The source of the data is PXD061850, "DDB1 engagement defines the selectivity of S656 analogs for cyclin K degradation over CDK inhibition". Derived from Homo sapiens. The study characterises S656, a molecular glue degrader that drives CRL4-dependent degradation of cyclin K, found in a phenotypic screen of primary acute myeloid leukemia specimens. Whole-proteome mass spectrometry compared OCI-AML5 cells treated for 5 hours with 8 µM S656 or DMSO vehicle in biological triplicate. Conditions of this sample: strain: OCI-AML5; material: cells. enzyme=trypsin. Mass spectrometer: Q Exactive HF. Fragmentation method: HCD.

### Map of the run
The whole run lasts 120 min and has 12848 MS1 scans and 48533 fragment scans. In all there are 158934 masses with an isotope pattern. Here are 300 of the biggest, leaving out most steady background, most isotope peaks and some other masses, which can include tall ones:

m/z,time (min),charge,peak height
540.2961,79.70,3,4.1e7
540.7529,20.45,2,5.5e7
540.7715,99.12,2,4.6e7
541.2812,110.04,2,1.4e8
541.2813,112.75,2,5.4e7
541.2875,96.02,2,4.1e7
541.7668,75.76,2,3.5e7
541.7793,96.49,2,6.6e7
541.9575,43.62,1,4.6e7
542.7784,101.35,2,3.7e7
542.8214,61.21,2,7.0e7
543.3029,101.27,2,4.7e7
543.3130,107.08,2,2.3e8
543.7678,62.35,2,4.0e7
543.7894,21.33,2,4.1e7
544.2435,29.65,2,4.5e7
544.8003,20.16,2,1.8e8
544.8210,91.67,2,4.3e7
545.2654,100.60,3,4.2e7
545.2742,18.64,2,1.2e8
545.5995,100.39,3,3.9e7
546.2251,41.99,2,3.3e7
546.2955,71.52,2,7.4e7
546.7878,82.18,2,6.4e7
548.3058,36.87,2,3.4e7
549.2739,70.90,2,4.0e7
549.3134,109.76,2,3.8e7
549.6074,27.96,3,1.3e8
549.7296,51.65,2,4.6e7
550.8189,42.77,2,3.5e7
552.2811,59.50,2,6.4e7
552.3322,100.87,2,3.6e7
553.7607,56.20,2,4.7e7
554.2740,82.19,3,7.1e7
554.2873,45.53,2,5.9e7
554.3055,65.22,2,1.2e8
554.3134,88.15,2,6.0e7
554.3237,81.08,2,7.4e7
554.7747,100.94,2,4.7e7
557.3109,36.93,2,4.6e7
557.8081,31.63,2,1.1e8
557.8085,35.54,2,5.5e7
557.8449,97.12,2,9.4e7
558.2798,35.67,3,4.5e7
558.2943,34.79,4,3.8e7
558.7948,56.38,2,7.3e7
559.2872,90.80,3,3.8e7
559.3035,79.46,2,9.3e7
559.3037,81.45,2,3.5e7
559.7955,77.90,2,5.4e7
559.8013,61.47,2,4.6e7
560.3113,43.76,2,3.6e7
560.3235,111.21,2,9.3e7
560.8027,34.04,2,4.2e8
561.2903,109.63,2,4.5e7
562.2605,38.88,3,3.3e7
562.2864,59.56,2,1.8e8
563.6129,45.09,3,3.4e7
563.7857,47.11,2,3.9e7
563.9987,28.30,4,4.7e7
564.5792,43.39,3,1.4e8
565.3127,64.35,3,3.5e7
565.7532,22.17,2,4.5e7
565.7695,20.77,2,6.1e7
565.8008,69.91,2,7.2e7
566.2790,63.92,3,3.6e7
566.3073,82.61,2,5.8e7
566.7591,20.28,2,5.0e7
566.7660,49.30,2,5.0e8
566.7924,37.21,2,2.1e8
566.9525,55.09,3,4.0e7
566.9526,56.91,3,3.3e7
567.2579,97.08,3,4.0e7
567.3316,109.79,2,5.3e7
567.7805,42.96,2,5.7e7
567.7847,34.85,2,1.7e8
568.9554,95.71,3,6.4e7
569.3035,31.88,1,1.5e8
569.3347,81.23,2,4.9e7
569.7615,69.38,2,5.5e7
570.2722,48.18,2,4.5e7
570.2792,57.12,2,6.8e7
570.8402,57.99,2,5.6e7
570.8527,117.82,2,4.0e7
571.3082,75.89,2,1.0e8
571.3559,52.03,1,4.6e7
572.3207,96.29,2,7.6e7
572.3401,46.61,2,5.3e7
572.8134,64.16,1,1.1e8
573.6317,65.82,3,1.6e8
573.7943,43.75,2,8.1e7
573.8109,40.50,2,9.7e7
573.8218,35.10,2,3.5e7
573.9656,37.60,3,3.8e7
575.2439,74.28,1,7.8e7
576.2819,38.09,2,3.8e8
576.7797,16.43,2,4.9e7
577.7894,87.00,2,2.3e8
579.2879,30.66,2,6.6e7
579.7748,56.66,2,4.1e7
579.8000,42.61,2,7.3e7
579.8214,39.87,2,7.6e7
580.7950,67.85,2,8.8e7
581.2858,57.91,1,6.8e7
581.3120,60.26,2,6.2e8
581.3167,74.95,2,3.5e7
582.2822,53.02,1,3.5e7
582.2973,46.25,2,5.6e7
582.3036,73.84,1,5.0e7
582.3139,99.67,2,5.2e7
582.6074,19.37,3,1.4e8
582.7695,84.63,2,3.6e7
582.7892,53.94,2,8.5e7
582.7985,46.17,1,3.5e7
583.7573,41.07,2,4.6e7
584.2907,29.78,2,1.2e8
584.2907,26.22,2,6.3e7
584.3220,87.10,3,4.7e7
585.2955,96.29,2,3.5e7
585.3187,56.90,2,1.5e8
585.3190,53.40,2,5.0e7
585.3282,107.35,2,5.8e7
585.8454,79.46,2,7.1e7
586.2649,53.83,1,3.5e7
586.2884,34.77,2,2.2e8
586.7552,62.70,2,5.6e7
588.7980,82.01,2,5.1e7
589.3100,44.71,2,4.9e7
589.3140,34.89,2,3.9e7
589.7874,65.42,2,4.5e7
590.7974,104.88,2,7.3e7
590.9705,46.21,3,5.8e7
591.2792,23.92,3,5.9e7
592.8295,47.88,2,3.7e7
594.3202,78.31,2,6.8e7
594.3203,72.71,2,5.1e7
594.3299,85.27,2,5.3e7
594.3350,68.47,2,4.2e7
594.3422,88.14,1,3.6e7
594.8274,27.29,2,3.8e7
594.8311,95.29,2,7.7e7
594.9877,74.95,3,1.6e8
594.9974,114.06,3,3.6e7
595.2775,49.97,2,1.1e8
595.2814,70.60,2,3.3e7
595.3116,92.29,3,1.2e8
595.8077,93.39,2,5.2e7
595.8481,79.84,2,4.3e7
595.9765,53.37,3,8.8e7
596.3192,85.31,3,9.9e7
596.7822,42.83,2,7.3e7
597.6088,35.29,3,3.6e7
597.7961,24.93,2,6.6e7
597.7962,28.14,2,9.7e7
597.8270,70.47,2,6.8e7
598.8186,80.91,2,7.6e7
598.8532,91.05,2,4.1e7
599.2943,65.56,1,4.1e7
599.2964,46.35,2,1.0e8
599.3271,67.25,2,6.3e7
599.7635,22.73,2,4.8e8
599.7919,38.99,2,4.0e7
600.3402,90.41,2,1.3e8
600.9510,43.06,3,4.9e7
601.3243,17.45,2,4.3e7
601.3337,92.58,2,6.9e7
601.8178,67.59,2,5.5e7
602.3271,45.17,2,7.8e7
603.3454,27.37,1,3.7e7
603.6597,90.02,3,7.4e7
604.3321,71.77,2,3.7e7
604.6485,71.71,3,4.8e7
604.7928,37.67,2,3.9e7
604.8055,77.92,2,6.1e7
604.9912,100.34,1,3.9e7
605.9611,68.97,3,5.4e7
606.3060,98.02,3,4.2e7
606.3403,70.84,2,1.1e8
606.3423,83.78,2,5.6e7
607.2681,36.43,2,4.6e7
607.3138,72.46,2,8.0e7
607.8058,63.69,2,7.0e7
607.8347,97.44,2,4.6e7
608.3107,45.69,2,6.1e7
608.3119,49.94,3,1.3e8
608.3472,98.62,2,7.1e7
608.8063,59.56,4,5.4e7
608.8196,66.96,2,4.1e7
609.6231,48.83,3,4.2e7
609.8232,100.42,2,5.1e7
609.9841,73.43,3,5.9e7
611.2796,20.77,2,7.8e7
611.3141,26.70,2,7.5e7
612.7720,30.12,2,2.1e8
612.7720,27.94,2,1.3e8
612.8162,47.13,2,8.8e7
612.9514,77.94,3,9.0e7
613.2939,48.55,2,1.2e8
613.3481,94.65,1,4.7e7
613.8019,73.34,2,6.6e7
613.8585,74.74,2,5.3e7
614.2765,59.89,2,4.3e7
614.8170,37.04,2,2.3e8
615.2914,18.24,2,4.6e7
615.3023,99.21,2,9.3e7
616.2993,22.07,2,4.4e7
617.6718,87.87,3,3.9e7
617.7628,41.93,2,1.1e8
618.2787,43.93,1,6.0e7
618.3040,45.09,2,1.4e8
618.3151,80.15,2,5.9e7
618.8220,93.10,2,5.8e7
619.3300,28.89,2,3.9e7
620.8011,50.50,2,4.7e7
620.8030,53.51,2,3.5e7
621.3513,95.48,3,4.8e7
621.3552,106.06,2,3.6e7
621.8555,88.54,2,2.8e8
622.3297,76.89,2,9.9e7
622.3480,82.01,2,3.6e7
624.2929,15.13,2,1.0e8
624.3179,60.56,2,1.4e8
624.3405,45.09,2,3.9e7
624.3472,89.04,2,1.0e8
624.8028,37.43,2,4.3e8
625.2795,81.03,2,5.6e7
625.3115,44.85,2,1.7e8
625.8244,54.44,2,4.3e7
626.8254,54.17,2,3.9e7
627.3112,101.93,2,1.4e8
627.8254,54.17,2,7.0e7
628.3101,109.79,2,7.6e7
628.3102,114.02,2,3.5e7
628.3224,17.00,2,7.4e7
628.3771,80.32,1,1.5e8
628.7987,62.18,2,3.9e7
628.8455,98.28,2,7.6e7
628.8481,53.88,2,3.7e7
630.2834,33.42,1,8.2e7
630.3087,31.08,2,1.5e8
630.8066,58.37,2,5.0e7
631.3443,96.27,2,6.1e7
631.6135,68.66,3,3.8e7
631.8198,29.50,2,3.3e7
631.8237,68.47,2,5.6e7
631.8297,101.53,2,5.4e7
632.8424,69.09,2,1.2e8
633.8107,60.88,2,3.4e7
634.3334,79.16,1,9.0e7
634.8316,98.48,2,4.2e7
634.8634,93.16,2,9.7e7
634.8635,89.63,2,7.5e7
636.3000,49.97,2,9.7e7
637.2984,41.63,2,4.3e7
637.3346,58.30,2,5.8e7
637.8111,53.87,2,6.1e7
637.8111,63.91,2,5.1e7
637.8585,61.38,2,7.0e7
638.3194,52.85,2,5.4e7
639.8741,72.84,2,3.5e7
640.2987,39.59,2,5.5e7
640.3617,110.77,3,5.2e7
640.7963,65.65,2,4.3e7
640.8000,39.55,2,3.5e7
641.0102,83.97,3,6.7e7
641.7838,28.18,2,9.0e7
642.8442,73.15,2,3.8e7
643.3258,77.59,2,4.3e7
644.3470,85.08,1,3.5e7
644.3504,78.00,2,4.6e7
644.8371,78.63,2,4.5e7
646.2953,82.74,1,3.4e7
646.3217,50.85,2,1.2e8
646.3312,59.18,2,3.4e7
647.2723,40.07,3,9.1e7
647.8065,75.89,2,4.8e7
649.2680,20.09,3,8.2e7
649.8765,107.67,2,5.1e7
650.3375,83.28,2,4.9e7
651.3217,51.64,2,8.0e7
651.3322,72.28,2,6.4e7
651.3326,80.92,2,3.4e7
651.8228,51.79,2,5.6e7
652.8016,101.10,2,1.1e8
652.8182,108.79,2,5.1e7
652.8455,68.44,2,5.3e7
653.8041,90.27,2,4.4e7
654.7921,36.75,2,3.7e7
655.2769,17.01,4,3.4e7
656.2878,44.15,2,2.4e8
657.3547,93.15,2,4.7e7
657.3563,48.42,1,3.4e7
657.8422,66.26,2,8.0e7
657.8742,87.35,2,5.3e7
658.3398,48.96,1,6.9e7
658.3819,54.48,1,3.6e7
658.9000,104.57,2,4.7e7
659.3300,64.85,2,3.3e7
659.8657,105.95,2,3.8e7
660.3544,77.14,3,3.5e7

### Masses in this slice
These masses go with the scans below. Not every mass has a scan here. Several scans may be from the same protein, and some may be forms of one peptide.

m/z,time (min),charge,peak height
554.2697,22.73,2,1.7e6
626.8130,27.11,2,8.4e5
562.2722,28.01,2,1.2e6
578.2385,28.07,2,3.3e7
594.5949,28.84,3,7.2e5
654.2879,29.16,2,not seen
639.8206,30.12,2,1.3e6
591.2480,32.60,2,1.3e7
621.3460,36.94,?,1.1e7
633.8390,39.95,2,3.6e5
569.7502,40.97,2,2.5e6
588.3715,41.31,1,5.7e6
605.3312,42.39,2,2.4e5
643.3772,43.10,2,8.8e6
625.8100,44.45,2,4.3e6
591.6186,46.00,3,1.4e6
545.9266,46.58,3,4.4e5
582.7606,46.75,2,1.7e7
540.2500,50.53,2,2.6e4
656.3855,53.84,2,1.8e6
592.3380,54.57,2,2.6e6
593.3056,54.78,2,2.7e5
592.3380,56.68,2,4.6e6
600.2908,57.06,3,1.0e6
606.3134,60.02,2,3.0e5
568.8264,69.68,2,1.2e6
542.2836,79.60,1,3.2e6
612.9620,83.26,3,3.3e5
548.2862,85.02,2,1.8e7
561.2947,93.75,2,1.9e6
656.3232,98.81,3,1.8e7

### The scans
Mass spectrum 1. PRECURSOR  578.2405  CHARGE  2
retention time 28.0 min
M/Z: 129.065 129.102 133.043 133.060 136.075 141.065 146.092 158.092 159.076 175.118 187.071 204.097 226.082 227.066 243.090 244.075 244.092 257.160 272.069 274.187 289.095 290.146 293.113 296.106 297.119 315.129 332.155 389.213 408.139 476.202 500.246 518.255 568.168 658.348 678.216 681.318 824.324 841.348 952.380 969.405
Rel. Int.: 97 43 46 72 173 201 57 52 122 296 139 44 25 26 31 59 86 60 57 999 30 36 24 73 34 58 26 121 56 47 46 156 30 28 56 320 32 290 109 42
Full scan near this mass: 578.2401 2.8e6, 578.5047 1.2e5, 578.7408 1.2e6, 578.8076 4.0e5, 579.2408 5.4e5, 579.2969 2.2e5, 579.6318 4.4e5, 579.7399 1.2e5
Peptide candidates:
1) ADQC[Carbamidomethyl]YEDVR	99%
Ions assigned: {"175.118": "y1 +R", "274.187": "y2 +V", "389.213": "y3 +D", "518.255": "y4 +E", "681.318": "y5 +Y", "841.348": "y6 +C[Carbamidomethyl]", "969.405": "y7 +Q", "187.071": "b2 +AD", "315.129": "b3 +Q", "158.092": "y1-NH3", "257.160": "y2-NH3", "500.246": "y4-H2O", "332.155": "y5-H2O²⁺", "824.324": "y6-NH3", "952.380": "y7-NH3", "476.202": "y7-H2O²⁺", "297.119": "b3-H2O", "159.076": "a2", "244.092": "internal-DQ", "289.095": "internal-QC[Carbamidomethyl]", "293.113": "internal-YE", "408.139": "internal-YED", "568.168": "internal-C[Carbamidomethyl]YED", "133.043": "imm(C(cam))", "136.075": "imm(Y)"}

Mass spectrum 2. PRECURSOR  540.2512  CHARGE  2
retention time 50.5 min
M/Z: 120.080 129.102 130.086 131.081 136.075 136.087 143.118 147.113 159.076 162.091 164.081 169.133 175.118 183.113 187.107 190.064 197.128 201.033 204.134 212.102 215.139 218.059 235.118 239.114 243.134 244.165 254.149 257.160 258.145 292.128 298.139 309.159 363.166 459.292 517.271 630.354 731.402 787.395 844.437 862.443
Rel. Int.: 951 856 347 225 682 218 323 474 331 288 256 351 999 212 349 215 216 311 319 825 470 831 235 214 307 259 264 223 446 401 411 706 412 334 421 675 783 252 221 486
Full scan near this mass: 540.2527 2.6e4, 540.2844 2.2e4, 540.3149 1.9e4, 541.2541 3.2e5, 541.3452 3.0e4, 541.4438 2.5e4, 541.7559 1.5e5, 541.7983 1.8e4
Peptide candidates:
1) GC[Carbamidomethyl]MTLEVNR	99%
Ions assigned: {"175.118": "y1 +R", "517.271": "y4 +EVN", "630.354": "y5 +L", "731.402": "y6 +T", "862.443": "y7 +M", "218.059": "b2 +GC[Carbamidomethyl]", "844.437": "y7-H2O", "190.064": "a2"}

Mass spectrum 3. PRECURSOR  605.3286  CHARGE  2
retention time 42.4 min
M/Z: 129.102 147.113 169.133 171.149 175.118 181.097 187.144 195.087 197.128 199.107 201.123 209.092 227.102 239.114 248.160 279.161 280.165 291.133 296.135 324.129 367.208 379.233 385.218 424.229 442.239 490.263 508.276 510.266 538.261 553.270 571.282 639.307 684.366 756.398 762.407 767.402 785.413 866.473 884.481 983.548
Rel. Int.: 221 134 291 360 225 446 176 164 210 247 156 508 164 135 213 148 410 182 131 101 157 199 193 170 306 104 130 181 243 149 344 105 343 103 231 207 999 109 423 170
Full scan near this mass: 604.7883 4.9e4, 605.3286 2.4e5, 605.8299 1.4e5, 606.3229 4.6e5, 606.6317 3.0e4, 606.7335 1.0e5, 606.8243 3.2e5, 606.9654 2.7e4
Peptide candidates:
1) EPVVTLEGHTK	99%
Ions assigned: {"147.113": "y1 +K", "248.160": "y2 +T", "385.218": "y3 +H", "442.239": "y4 +G", "571.282": "y5 +E", "684.366": "y6 +L", "785.413": "y7 +T", "884.481": "y8 +V", "983.548": "y9 +V", "227.102": "b2 +EP", "129.102": "y1-H2O", "367.208": "y3-H2O", "424.229": "y4-H2O", "553.270": "y5-H2O", "767.402": "y7-H2O", "866.473": "y8-H2O", "209.092": "b2-H2O", "508.276": "b5-H2O", "199.107": "a2", "169.133": "internal-PV-CO", "195.087": "internal-GH", "197.128": "internal-PV", "201.123": "internal-VT", "239.114": "internal-HT", "296.135": "internal-GHT", "324.129": "internal-EGH"}

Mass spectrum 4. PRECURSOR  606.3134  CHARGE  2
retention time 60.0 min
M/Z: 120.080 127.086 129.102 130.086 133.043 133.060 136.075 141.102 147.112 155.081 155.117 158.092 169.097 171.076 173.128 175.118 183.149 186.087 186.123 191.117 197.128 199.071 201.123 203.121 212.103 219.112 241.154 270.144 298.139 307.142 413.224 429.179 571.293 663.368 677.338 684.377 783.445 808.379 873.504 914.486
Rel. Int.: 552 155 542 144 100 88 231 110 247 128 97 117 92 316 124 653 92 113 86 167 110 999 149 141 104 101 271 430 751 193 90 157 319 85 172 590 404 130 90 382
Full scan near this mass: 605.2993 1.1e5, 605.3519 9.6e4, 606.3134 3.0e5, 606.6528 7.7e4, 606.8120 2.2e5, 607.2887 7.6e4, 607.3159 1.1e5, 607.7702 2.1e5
Peptide candidates:
1) [Delta:H(2)C(2)]-DGVMVLSATHR	80%
Ions assigned: {"175.118": "y1 +R", "413.224": "y3 +TH", "571.293": "y5 +SA", "684.377": "y6 +L", "783.445": "y7 +V", "914.486": "y8 +M", "199.071": "b2 +[Delta:H(2)C(2)]-DG", "298.139": "b3 +V", "429.179": "b4 +M", "158.092": "y1-NH3", "171.076": "a2", "270.144": "a3", "173.128": "internal-LS-CO", "201.123": "internal-LS"}

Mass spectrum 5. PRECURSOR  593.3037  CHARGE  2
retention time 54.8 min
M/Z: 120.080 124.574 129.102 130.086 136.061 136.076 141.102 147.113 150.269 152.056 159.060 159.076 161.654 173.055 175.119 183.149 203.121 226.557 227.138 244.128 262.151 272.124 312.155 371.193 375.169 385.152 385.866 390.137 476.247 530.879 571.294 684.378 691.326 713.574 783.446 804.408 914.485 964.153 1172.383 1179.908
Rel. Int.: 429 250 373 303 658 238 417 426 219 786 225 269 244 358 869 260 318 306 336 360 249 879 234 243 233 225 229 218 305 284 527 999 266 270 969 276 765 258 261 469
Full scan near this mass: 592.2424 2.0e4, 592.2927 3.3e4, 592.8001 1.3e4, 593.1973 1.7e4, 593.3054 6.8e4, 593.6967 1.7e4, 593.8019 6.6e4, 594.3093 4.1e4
Peptide candidates:
1) DGVMVLSATHR	99%
Ions assigned: {"175.119": "y1 +R", "571.294": "y5", "684.378": "y6 +L", "783.446": "y7 +V", "914.485": "y8 +M", "173.055": "b2 +DG", "272.124": "b3 +V", "385.152": "b4-H2O", "244.128": "a3"}

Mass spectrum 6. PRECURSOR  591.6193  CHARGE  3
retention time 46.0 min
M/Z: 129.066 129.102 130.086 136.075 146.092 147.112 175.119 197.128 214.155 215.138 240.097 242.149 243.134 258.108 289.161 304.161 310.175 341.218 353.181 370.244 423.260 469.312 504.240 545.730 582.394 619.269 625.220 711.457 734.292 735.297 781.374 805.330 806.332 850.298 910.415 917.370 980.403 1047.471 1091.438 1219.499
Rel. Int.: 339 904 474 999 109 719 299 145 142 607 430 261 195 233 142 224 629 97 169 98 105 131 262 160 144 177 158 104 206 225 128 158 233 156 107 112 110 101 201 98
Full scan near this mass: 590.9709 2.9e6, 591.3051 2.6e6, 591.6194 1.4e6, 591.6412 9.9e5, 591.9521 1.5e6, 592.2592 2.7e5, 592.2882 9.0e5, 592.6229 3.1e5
Peptide candidates:
1) IEQLQNHENEDIYK	99%
Ions assigned: {"147.112": "y1 +K", "310.175": "y2 +Y", "423.260": "y3 +I", "781.374": "y6 +NED", "910.415": "y7 +E", "1047.471": "y8 +H", "243.134": "b2 +IE", "129.102": "y1-H2O", "130.086": "y1-NH3", "353.181": "b3-H2O", "215.138": "a2", "214.155": "internal-QL-CO", "240.097": "internal-EQ-H2O", "242.149": "internal-QL", "258.108": "internal-EQ", "136.075": "imm(Y)"}
Probably co-isolated: KIQVLQQQADDAEER [z=3] - y1 175.119, y2 304.161, b3 370.244, b4 469.312, y4 504.240, b5 582.394, y5 619.269, y6 734.292, y7 805.330

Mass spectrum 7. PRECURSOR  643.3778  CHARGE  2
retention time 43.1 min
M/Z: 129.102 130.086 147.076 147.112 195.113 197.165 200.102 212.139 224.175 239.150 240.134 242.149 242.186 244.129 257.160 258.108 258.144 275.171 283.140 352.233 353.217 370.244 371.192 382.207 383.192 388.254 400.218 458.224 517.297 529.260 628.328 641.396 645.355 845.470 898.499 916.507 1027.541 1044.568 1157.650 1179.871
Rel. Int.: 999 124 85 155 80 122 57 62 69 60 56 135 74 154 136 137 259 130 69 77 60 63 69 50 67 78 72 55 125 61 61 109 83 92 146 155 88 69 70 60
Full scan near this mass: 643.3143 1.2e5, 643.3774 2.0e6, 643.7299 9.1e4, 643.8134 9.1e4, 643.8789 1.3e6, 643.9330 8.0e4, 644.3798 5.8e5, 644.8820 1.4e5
Peptide candidates:
1) KLQATVQELQK	99%
Ions assigned: {"147.112": "y1 +K", "275.171": "y2 +Q", "388.254": "y3 +L", "517.297": "y4 +E", "645.355": "y5 +Q", "845.470": "y7 +TV", "916.507": "y8 +A", "1044.568": "y9 +Q", "1157.650": "y10 +L", "242.186": "b2 +KL", "370.244": "b3 +Q", "641.396": "b6 +ATV", "898.499": "b8 +QE", "129.102": "y1-H2O", "130.086": "y1-NH3", "257.160": "y2-H2O", "258.144": "y2-NH3", "628.328": "y5-NH3", "1027.541": "y9-NH3", "224.175": "b2-H2O", "352.233": "b3-H2O", "353.217": "b3-NH3", "200.102": "internal-QA", "242.149": "internal-LQ", "258.108": "internal-QE", "371.192": "internal-QEL", "400.218": "internal-QATV", "458.224": "internal-TVQE"}

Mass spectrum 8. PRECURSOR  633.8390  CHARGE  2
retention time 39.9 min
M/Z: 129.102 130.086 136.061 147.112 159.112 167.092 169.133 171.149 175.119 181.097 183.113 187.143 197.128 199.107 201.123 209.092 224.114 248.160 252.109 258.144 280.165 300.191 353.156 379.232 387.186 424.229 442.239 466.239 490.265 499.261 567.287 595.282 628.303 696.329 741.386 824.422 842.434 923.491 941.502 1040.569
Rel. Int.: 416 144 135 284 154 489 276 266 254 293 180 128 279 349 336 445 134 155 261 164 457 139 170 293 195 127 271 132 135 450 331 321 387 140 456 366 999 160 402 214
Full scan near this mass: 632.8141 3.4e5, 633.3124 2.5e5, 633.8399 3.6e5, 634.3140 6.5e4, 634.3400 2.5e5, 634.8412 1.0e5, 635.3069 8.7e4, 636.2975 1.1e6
Compared with scan 3, this peptide measures about 57.02 Da heavier. The peaks in common include scan 3's y1 and y2. Moved by the same mass: that scan's y3 to 442.239, y4 to 499.261, y5 to 628.303, y6 to 741.386, y7 to 842.434.
Peptide candidates:
1) EPVVTLEGH[Carbamidomethyl]TK	75%
Ions assigned: {"147.112": "y1 +K", "248.160": "y2 +T", "442.239": "y3 +H[Carbamidomethyl]", "499.261": "y4 +G", "628.303": "y5 +E", "741.386": "y6 +L", "842.434": "y7 +T", "941.502": "y8 +V", "1040.569": "y9 +V", "129.102": "y1-H2O", "130.086": "y1-NH3", "424.229": "y3-H2O", "824.422": "y7-H2O", "923.491": "y8-H2O", "209.092": "b2-H2O", "199.107": "a2", "169.133": "internal-PV-CO", "183.113": "internal-VT-H2O", "197.128": "internal-PV", "201.123": "internal-VT", "224.114": "internal-GH[Carbamidomethyl]-CO", "252.109": "internal-GH[Carbamidomethyl]", "300.191": "internal-VVT", "353.156": "internal-GH[Carbamidomethyl]T"}

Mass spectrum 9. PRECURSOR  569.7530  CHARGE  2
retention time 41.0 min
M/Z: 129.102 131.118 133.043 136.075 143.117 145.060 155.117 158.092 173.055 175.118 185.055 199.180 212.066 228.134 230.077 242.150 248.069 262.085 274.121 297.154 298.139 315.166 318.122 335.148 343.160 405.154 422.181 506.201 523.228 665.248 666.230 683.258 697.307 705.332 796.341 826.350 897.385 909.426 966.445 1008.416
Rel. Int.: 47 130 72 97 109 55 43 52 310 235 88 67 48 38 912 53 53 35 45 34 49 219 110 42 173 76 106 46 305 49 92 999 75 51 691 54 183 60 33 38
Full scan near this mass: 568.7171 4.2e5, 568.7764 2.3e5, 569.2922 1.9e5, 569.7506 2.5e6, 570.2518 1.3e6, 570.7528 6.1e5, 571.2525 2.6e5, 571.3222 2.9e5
Peptide candidates:
1) DGGLIC[Carbamidomethyl]TSC[Carbamidomethyl]R	99%
Ions assigned: {"175.118": "y1 +R", "335.148": "y2 +C[Carbamidomethyl]", "422.181": "y3 +S", "523.228": "y4 +T", "683.258": "y5 +C[Carbamidomethyl]", "796.341": "y6 +I", "909.426": "y7 +L", "966.445": "y8 +G", "173.055": "b2 +DG", "230.077": "b3 +G", "343.160": "b4 +L", "158.092": "y1-NH3", "318.122": "y2-NH3", "405.154": "y3-NH3", "506.201": "y4-NH3", "665.248": "y5-H2O", "666.230": "y5-NH3", "212.066": "b3-H2O", "145.060": "a2", "315.166": "a4", "228.134": "internal-GGL", "248.069": "internal-SC[Carbamidomethyl]", "262.085": "internal-C[Carbamidomethyl]T", "274.121": "internal-IC[Carbamidomethyl]", "133.043": "imm(C(cam))"}

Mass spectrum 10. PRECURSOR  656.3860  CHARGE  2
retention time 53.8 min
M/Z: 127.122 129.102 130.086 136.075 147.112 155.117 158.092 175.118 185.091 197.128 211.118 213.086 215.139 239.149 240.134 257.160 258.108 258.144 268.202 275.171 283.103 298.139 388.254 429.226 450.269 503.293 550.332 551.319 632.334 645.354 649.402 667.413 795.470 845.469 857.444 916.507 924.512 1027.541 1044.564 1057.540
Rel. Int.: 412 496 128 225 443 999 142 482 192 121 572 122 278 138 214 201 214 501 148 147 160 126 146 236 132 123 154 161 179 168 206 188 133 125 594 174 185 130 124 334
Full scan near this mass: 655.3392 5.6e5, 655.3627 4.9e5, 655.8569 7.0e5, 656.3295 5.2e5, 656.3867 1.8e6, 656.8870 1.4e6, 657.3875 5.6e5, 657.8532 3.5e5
Compared with scan 7, this peptide measures about 26.02 Da heavier. Shared peaks include scan 7's y1, y2, y3, y5, y7, y8 and y9. Moved by the same mass: scan 7's b2 to 268.202, b6 to 667.413, b8 to 924.512.
Peptide candidates:
1) [Delta:H(2)C(2)]-KLQATVQELQK	90%
Ions assigned: {"147.112": "y1 +K", "275.171": "y2 +Q", "388.254": "y3 +L", "645.354": "y5 +QE", "845.469": "y7 +TV", "916.507": "y8 +A", "1044.564": "y9 +Q", "155.117": "b1 +[Delta:H(2)C(2)]-K", "268.202": "b2 +L", "667.413": "b6", "795.470": "b7 +Q", "924.512": "b8 +E", "129.102": "y1-H2O", "130.086": "y1-NH3", "257.160": "y2-H2O", "258.144": "y2-NH3", "1027.541": "y9-NH3", "450.269": "b4-NH3", "550.332": "b5-H2O", "551.319": "b5-NH3", "649.402": "b6-H2O", "127.122": "a1", "258.108": "internal-QE"}

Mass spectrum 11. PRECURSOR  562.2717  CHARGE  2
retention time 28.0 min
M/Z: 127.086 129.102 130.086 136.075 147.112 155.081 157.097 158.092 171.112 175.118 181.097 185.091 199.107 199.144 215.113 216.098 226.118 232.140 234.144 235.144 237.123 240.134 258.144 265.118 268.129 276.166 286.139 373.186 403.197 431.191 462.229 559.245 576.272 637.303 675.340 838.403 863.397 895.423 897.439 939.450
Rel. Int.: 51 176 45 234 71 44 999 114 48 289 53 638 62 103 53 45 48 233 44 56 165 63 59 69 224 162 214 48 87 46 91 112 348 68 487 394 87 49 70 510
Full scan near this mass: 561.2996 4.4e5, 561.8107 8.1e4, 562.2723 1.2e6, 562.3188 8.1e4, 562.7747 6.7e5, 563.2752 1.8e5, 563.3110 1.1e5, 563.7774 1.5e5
Peptide candidates:
1) [Delta:H(2)C(2)]-SATYVNTEGR	75%
Ions assigned: {"175.118": "y1 +R", "232.140": "y2 +G", "462.229": "y4 +TE", "576.272": "y5 +N", "675.340": "y6 +V", "838.403": "y7 +Y", "939.450": "y8 +T", "185.091": "b2 +[Delta:H(2)C(2)]-SA", "286.139": "b3 +T", "158.092": "y1-NH3", "215.113": "y2-NH3", "559.245": "y5-NH3", "268.129": "b3-H2O", "431.191": "b4-H2O", "157.097": "a2", "258.144": "a3", "216.098": "internal-NT", "237.123": "internal-TY-CO", "265.118": "internal-TY", "136.075": "imm(Y)"}

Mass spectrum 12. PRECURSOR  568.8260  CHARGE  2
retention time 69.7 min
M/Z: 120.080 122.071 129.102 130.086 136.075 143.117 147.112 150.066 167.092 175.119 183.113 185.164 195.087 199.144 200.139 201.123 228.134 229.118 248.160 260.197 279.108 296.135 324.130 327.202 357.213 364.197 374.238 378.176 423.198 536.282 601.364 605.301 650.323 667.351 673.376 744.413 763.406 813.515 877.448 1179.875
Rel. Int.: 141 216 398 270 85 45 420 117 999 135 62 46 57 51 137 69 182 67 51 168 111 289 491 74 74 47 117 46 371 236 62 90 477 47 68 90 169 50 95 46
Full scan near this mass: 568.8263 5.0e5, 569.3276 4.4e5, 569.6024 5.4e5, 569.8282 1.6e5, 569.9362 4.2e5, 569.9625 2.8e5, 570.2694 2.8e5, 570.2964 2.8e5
Peptide candidates:
1) [Carbamidomethyl]-HEVININLK	75%
2) H[Carbamidomethyl]EVININLK	10%
Ions assigned for the leading candidate: {"147.112": "y1 +K", "260.197": "y2 +L", "374.238": "y3 +N", "601.364": "y5 +NI", "813.515": "y7 +VI", "195.087": "b1 +[Carbamidomethyl]-H", "324.130": "b2 +E", "423.198": "b3 +V", "536.282": "b4 +I", "650.323": "b5 +N", "763.406": "b6 +I", "877.448": "b7 +N", "129.102": "y1-H2O", "130.086": "y1-NH3", "357.213": "y3-NH3", "167.092": "a1", "296.135": "a2", "200.139": "internal-IN-CO", "201.123": "internal-EV-CO", "228.134": "internal-IN", "229.118": "internal-EV", "327.202": "internal-VIN"}

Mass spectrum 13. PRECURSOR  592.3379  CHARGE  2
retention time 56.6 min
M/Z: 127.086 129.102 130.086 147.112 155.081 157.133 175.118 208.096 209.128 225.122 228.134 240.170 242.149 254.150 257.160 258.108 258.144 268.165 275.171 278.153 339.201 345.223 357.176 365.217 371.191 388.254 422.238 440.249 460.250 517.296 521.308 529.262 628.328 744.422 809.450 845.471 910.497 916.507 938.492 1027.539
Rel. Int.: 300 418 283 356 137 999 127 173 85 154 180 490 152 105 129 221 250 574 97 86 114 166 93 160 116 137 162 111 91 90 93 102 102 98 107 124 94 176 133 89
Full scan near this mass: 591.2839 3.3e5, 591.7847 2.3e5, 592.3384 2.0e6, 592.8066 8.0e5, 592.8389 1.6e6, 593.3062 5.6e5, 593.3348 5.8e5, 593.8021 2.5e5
Relative to scan 10, the neutral mass is about 128.10 Da lighter. The peaks in common include scan 10's y1, y2, y3, y7 and y8.
Peptide candidates:
1) [Delta:H(2)C(2)]-LQATVQELQK	90%
Ions assigned: {"147.112": "y1 +K", "275.171": "y2 +Q", "388.254": "y3 +L", "517.296": "y4 +E", "744.422": "y6 +VQ", "845.471": "y7 +T", "916.507": "y8 +A", "268.165": "b2 +[Delta:H(2)C(2)]-LQ", "339.201": "b3 +A", "440.249": "b4 +T", "129.102": "y1-H2O", "130.086": "y1-NH3", "257.160": "y2-H2O", "258.144": "y2-NH3", "628.328": "y5-NH3", "1027.539": "y9-NH3", "422.238": "b4-H2O", "521.308": "b5-H2O", "240.170": "a2", "228.134": "internal-VQ", "242.149": "internal-LQ", "258.108": "internal-QE", "357.176": "internal-VQE", "371.191": "internal-QEL"}

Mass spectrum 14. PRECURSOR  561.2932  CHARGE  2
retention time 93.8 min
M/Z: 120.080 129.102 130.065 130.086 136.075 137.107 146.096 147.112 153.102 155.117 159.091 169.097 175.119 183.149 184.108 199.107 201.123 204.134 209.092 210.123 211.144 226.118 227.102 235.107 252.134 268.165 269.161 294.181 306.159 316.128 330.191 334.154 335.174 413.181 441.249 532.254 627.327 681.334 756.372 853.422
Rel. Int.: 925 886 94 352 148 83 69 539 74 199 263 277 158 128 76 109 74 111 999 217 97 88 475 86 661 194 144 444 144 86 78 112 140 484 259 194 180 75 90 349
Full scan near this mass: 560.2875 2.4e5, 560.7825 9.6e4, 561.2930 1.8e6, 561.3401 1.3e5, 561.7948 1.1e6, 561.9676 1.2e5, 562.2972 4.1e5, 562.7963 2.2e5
Peptide candidates:
1) [Delta:H(2)C(2)]-NKPEWFFK	85%
Ions assigned: {"147.112": "y1 +K", "294.181": "y2 +F", "441.249": "y3 +F", "627.327": "y4 +W", "756.372": "y5 +E", "853.422": "y6 +P", "269.161": "b2 +[Delta:H(2)C(2)]-NK", "681.334": "b5 +PEW", "129.102": "y1-H2O", "130.086": "y1-NH3", "252.134": "b2-NH3", "199.107": "internal-PE-CO", "209.092": "internal-PE-H2O", "227.102": "internal-PE", "306.159": "internal-WF-CO", "316.128": "internal-EW", "334.154": "internal-WF", "413.181": "internal-PEW", "120.080": "imm(F)", "159.091": "imm(W)"}

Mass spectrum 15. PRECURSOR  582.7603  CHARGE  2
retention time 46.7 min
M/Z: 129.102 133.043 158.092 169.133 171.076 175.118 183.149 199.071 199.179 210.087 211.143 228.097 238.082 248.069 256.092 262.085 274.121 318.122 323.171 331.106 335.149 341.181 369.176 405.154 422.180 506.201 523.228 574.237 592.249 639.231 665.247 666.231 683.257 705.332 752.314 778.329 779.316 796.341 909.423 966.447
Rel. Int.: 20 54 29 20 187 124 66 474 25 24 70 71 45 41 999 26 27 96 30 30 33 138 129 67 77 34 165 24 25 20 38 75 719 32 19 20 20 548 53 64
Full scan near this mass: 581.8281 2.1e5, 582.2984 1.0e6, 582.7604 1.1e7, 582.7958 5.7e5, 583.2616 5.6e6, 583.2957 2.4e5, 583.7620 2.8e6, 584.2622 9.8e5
Relative to scan 9, the neutral mass is about 26.01 Da heavier. The peaks in common include that scan's y1, y2, y3, y4, y5, y6, y7 and y8. Moved by the same mass: scan 9's b2 to 199.071, b3 to 256.092, b4 to 369.176.
Peptide candidates:
1) [Delta:H(2)C(2)]-DGGLIC[Carbamidomethyl]TSC[Carbamidomethyl]R	90%
Ions assigned: {"175.118": "y1 +R", "335.149": "y2 +C[Carbamidomethyl]", "422.180": "y3 +S", "523.228": "y4 +T", "683.257": "y5 +C[Carbamidomethyl]", "796.341": "y6 +I", "909.423": "y7 +L", "966.447": "y8 +G", "199.071": "b2 +[Delta:H(2)C(2)]-DG", "256.092": "b3 +G", "369.176": "b4 +L", "158.092": "y1-NH3", "318.122": "y2-NH3", "405.154": "y3-NH3", "506.201": "y4-NH3", "665.247": "y5-H2O", "666.231": "y5-NH3", "778.329": "y6-H2O", "779.316": "y6-NH3", "238.082": "b3-H2O", "171.076": "a2", "228.097": "a3", "341.181": "a4", "248.069": "internal-SC[Carbamidomethyl]", "262.085": "internal-C[Carbamidomethyl]T", "274.121": "internal-IC[Carbamidomethyl]", "133.043": "imm(C(cam))"}

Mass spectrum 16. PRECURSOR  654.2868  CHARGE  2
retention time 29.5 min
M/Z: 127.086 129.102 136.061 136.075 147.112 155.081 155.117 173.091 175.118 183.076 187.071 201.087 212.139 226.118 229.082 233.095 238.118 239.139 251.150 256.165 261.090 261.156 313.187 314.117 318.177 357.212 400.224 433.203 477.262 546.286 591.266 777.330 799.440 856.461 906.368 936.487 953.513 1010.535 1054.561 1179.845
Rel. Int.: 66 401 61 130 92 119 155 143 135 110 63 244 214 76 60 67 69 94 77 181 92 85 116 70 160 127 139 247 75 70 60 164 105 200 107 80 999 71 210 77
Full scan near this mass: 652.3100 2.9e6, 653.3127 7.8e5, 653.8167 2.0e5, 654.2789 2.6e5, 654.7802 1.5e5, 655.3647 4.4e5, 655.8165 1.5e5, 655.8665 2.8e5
Peptide candidates:
1) GSGSLEGEAAGC[Carbamidomethyl]GR	90%
Ions assigned: {"175.118": "y1 +R", "591.266": "y6", "777.330": "y8 +GE", "906.368": "y9 +E"}

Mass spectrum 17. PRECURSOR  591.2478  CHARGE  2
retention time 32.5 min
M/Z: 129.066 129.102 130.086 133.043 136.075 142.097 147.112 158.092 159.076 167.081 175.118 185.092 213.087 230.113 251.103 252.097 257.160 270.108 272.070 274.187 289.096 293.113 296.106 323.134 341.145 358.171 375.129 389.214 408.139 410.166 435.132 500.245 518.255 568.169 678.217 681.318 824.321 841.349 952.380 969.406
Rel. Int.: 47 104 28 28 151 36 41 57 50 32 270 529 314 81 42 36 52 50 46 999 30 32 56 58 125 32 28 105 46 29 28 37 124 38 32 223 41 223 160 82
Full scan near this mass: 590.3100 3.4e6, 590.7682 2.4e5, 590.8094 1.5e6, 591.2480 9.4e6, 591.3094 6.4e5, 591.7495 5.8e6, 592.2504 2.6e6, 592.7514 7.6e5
Compared with scan 1, the neutral mass is about 26.01 Da heavier. Shared peaks include that scan's y1, y2, y3, y4, y5, y6 and y7. Shifted by that mass: scan 1's b2 to 213.087, b3 to 341.145.
Peptide candidates:
1) [Delta:H(2)C(2)]-ADQC[Carbamidomethyl]YEDVR	85%
Ions assigned: {"175.118": "y1 +R", "274.187": "y2 +V", "389.214": "y3 +D", "518.255": "y4 +E", "681.318": "y5 +Y", "841.349": "y6 +C[Carbamidomethyl]", "969.406": "y7 +Q", "213.087": "b2 +[Delta:H(2)C(2)]-AD", "341.145": "b3 +Q", "158.092": "y1-NH3", "257.160": "y2-NH3", "500.245": "y4-H2O", "824.321": "y6-NH3", "952.380": "y7-NH3", "323.134": "b3-H2O", "185.092": "a2", "289.096": "internal-QC[Carbamidomethyl]", "293.113": "internal-YE", "408.139": "internal-YED", "568.169": "internal-C[Carbamidomethyl]YED", "133.043": "imm(C(cam))", "136.075": "imm(Y)"}

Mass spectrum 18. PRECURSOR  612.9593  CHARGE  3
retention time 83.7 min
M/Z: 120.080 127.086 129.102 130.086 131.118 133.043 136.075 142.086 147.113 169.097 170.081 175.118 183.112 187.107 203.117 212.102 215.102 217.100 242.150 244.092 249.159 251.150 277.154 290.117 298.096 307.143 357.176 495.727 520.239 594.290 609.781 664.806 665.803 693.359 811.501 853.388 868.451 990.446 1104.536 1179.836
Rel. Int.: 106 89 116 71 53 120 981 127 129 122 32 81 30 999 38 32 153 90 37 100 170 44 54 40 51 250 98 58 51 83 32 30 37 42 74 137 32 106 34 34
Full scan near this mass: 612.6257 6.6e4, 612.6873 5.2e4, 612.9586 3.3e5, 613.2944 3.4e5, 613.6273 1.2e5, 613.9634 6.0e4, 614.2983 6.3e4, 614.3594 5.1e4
Peptide candidates:
1) DVYLQDIHC[Carbamidomethyl]VSSLC[Carbamidomethyl]K	99%
Ions assigned: {"147.113": "y1 +K", "307.143": "y2 +C[Carbamidomethyl]", "594.290": "y5 +SSL", "693.359": "y6 +V", "853.388": "y7 +C[Carbamidomethyl]", "990.446": "y8 +H", "495.727": "y8²⁺", "609.781": "y10²⁺ +DI", "215.102": "b2 +DV", "665.803": "b11²⁺", "129.102": "y1-H2O", "130.086": "y1-NH3", "290.117": "y2-NH3", "664.806": "y11-H2O²⁺", "187.107": "a2", "242.150": "internal-LQ", "244.092": "internal-QD", "249.159": "internal-YL-CO", "251.150": "internal-IH", "277.154": "internal-YL", "298.096": "internal-HC[Carbamidomethyl]", "357.176": "internal-LQD", "520.239": "internal-YLQD", "133.043": "imm(C(cam))", "136.075": "imm(Y)"}

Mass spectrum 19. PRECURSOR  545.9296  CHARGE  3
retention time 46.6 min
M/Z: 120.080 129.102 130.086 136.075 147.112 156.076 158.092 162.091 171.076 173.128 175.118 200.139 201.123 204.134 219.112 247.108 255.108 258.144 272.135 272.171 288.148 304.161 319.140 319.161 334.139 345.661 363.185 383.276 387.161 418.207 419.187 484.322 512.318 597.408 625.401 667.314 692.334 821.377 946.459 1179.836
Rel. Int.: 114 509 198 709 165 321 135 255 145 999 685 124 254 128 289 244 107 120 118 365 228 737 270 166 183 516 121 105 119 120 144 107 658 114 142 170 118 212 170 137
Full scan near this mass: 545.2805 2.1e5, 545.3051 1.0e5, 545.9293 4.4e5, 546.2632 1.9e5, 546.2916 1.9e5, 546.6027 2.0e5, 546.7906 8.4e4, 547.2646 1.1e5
Peptide candidates:
1) [Delta:H(2)C(2)]-YGSIIDRDDRDER	90%
Ions assigned: {"175.118": "y1 +R", "304.161": "y2 +E", "419.187": "y3 +D", "288.148": "y4²⁺ +R", "345.661": "y5²⁺ +D", "247.108": "b2 +[Delta:H(2)C(2)]-YG", "334.139": "b3 +S", "946.459": "b8", "158.092": "y1-NH3", "162.091": "a1", "219.112": "a2", "173.128": "internal-SI-CO", "201.123": "internal-SI", "258.144": "internal-GSI", "272.135": "internal-DR", "387.161": "internal-DRD", "136.075": "imm(Y)"}

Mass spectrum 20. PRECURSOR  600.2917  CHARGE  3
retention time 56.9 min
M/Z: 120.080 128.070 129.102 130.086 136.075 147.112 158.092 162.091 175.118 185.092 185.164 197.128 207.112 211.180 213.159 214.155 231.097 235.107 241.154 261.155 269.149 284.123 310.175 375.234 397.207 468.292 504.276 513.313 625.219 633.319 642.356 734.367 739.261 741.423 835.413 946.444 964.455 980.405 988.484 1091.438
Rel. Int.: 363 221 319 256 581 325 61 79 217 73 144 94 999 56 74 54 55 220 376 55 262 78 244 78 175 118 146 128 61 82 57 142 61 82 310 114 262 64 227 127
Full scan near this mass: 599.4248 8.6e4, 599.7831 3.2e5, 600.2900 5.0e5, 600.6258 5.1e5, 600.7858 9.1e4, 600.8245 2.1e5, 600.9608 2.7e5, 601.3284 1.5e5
Peptide candidates:
1) [Delta:H(2)C(2)]-IEQLQNHENEDIYK	40%
Ions assigned: {"147.112": "y1 +K", "310.175": "y2 +Y", "269.149": "b2 +[Delta:H(2)C(2)]-IE", "397.207": "b3 +Q", "129.102": "y1-H2O", "130.086": "y1-NH3", "241.154": "a2", "136.075": "imm(Y)"}

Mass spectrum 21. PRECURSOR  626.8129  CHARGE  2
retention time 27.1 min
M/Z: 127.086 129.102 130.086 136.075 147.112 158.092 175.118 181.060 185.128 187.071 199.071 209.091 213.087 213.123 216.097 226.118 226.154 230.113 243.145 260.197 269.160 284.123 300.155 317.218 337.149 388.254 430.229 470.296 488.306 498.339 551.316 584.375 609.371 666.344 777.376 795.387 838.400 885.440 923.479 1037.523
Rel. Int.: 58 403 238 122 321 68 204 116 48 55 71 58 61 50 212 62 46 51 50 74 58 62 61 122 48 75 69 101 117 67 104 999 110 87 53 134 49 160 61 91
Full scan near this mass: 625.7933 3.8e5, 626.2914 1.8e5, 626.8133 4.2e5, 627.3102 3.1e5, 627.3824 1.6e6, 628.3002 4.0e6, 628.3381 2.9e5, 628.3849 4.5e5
Peptide candidates:
1) SQNKEDYAGLK	99%
Ions assigned: {"147.112": "y1 +K", "260.197": "y2 +L", "317.218": "y3 +G", "388.254": "y4 +A", "551.316": "y5 +Y", "666.344": "y6 +D", "795.387": "y7 +E", "923.479": "y8 +K", "1037.523": "y9 +N", "216.097": "b2 +SQ", "129.102": "y1-H2O", "130.086": "y1-NH3", "777.376": "y7-H2O", "199.071": "b2-NH3", "136.075": "imm(Y)"}

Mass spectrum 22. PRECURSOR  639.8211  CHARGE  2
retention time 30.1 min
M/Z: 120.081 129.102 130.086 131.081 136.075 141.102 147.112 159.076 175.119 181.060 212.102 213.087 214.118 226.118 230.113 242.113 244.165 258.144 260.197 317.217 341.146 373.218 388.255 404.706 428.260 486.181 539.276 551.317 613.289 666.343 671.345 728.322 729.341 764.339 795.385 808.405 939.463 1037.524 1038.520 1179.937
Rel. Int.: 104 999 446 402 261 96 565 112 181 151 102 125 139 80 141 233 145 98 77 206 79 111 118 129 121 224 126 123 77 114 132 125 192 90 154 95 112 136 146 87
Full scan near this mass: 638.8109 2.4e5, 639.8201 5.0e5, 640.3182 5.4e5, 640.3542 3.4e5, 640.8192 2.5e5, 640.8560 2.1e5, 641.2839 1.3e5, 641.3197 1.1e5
Relative to scan 21, this peptide measures about 26.02 Da heavier. Shared peaks include that scan's y1, y2, y3, y4, y5, y6, y7 and y9. Shifted by that mass: scan 21's b2 to 242.113.
Peptide candidates:
1) [Delta:H(2)C(2)]-SQNKEDYAGLK	90%
Ions assigned: {"147.112": "y1 +K", "260.197": "y2 +L", "317.217": "y3 +G", "388.255": "y4 +A", "551.317": "y5 +Y", "666.343": "y6 +D", "795.385": "y7 +E", "1037.524": "y9 +NK", "242.113": "b2 +[Delta:H(2)C(2)]-SQ", "613.289": "b5 +NKE", "728.322": "b6 +D", "129.102": "y1-H2O", "130.086": "y1-NH3", "214.118": "a2", "136.075": "imm(Y)", "1038.520": "y9 M+1"}

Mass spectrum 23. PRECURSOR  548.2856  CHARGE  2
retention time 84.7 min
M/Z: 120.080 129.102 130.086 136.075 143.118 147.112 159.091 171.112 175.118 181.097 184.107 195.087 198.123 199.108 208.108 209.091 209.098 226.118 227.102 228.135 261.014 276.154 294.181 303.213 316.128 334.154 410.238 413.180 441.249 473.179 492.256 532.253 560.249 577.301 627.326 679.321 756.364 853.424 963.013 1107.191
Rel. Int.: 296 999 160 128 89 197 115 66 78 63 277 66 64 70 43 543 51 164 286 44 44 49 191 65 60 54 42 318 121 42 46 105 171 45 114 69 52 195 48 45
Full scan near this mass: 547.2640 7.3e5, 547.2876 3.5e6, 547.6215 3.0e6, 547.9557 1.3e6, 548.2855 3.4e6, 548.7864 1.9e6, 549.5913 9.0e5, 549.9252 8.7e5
Compared with scan 14, this peptide measures about 26.02 Da lighter. Recurring here: that scan's y1, y2, y3, y4, y5 and y6.
Peptide candidates:
1) NKPEWFFK	99%
Ions assigned: {"147.112": "y1 +K", "294.181": "y2 +F", "441.249": "y3 +F", "627.326": "y4 +W", "756.364": "y5 +E", "853.424": "y6 +P", "129.102": "y1-H2O", "130.086": "y1-NH3", "226.118": "b2-NH3", "413.180": "internal-PEW", "560.249": "internal-PEWF", "120.080": "imm(F)", "159.091": "imm(W)"}

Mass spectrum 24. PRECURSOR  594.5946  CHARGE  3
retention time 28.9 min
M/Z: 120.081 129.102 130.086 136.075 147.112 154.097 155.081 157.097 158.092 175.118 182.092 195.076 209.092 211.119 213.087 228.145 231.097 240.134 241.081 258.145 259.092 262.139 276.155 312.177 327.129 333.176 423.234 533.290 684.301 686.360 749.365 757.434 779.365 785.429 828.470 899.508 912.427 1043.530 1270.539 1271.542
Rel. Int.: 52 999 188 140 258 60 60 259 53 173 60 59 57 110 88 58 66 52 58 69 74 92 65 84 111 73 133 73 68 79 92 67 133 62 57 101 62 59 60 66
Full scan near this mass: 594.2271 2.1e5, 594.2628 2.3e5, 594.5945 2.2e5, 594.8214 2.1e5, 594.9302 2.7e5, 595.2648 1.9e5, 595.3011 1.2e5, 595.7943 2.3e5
Peptide candidates:
1) GVEEPGGDEYTDEKEK	99%
Ions assigned: {"147.112": "y1 +K", "276.155": "y2 +E", "533.290": "y4 +EK", "749.365": "y6 +TD", "912.427": "y7 +Y", "1270.539": "y11", "684.301": "y12²⁺ +P", "157.097": "b2 +GV", "130.086": "y1-NH3", "129.102": "a2", "258.145": "a3", "155.081": "internal-PG", "231.097": "internal-EE-CO", "241.081": "internal-EE-H2O", "259.092": "internal-EE", "327.129": "internal-PGGD", "136.075": "imm(Y)", "1271.542": "y11 M+1"}

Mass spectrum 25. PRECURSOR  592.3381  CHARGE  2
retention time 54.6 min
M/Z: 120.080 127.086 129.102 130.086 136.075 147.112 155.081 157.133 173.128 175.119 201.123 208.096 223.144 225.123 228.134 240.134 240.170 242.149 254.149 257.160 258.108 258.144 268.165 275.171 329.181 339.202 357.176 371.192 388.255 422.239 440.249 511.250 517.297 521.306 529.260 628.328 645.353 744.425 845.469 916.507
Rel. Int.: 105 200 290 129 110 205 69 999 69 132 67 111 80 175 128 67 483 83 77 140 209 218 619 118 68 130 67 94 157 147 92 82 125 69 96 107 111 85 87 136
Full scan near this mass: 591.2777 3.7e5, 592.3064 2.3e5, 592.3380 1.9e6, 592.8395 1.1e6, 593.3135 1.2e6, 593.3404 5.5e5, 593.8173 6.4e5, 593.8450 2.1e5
Same precursor as scan 13, but 2 min earlier. Recurring here: that scan's b4, y1, y2, y3, y4, y6, y7 and y8.
Peptide candidates:
1) [Delta:H(2)C(2)]-LQATVQELQK	90%
Ions assigned: {"147.112": "y1 +K", "275.171": "y2 +Q", "388.255": "y3 +L", "517.297": "y4 +E", "645.353": "y5 +Q", "744.425": "y6 +V", "845.469": "y7 +T", "916.507": "y8 +A", "268.165": "b2 +[Delta:H(2)C(2)]-LQ", "339.202": "b3 +A", "440.249": "b4 +T", "129.102": "y1-H2O", "130.086": "y1-NH3", "257.160": "y2-H2O", "258.144": "y2-NH3", "628.328": "y5-NH3", "422.239": "b4-H2O", "521.306": "b5-H2O", "240.170": "a2", "173.128": "internal-TV-CO", "201.123": "internal-TV", "228.134": "internal-VQ", "242.149": "internal-LQ", "258.108": "internal-QE", "329.181": "internal-TVQ", "357.176": "internal-VQE", "371.192": "internal-QEL"}

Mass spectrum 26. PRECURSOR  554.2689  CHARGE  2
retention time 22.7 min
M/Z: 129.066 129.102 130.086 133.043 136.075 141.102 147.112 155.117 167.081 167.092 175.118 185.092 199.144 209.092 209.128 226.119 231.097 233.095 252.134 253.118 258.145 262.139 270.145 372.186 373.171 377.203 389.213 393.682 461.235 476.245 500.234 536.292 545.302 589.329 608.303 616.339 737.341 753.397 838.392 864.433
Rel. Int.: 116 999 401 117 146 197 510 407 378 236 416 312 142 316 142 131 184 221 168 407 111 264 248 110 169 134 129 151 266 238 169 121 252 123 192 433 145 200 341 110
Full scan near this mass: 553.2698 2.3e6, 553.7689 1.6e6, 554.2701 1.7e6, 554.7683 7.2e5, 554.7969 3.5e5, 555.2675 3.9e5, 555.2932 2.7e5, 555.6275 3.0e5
Peptide candidates:
1) [Delta:H(2)C(2)]-DKTEFAQDK	85%
Ions assigned: {"147.112": "y1 +K", "262.139": "y2 +D", "461.235": "y4 +AQ", "608.303": "y5 +F", "737.341": "y6 +E", "838.392": "y7 +T", "270.145": "b2 +[Delta:H(2)C(2)]-DK", "500.234": "b4 +TE", "129.102": "y1-H2O", "130.086": "y1-NH3", "372.186": "y3-H2O", "373.171": "y3-NH3", "252.134": "b2-H2O", "253.118": "b2-NH3"}

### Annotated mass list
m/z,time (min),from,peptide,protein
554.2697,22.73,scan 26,[Delta:H(2)C(2)]-DKTEFAQDK,TRMT6
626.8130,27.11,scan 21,SQNKEDYAGLK,GSTO1
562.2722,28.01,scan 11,[Delta:H(2)C(2)]-SATYVNTEGR (uncertain),"NDUFS1, if the peptide is right"
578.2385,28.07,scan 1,ADQC[Carbamidomethyl]YEDVR,CORO1A
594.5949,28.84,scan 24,GVEEPGGDEYTDEKEK,ARHGAP30
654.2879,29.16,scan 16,GSGSLEGEAAGC[Carbamidomethyl]GR,ARHGAP30
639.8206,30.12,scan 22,[Delta:H(2)C(2)]-SQNKEDYAGLK,GSTO1
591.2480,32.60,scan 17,[Delta:H(2)C(2)]-ADQC[Carbamidomethyl]YEDVR,CORO1A
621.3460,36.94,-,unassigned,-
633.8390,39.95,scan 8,EPVVTLEGH[Carbamidomethyl]TK (uncertain),"CORO1A, if the peptide is right"
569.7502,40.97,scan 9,DGGLIC[Carbamidomethyl]TSC[Carbamidomethyl]R,CORO1A
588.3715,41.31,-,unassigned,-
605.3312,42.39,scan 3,EPVVTLEGHTK,CORO1A
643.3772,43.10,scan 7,KLQATVQELQK,CORO1A
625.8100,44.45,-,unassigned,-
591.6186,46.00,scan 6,IEQLQNHENEDIYK,KPNA4
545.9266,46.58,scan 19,[Delta:H(2)C(2)]-YGSIIDRDDRDER,RBM5
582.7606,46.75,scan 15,[Delta:H(2)C(2)]-DGGLIC[Carbamidomethyl]TSC[Carbamidomethyl]R,CORO1A
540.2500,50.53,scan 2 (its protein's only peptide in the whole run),GC[Carbamidomethyl]MTLEVNR,GAS6 (rests on one peptide)
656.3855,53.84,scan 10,[Delta:H(2)C(2)]-KLQATVQELQK,CORO1A
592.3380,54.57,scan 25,[Delta:H(2)C(2)]-LQATVQELQK,CORO1A
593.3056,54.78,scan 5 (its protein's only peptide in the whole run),DGVMVLSATHR,PRKAB1 (rests on one peptide)
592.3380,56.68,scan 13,[Delta:H(2)C(2)]-LQATVQELQK,CORO1A
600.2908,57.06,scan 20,[Delta:H(2)C(2)]-IEQLQNHENEDIYK (only a guess),"KPNA4, if the peptide is right"
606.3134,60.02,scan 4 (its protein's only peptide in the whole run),[Delta:H(2)C(2)]-DGVMVLSATHR (uncertain),"PRKAB1, if the peptide is right (rests on one peptide)"
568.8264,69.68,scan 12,[Carbamidomethyl]-HEVININLK (site uncertain),GSTO1
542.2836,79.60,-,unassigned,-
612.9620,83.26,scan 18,DVYLQDIHC[Carbamidomethyl]VSSLC[Carbamidomethyl]K,ARHGAP30
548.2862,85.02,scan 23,NKPEWFFK,GSTO1
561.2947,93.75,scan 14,[Delta:H(2)C(2)]-NKPEWFFK,GSTO1
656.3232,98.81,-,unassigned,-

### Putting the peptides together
- Scans 1, 3, 7, 9, 10, 13, 15, 17 and 25: 5 peptides of Coronin-1A (CORO1A, P31146). These scans cover residues 21-29, 122-132, 187-196 and 439-449 of its 461 residues. Scan 8 may belong here too.
- Scans 12, 14, 21, 22 and 23: 3 peptides of Glutathione S-transferase omega-1 (GSTO1, P78417). These scans cover residues 49-65 and 133-143 of its 241 residues.
- Scans 16, 18 and 24: 3 peptides of Rho GTPase-activating protein 30 (ARHGAP30, Q7Z6I6). These scans cover residues 81-95, 629-642 and 733-748 of its 1101 residues.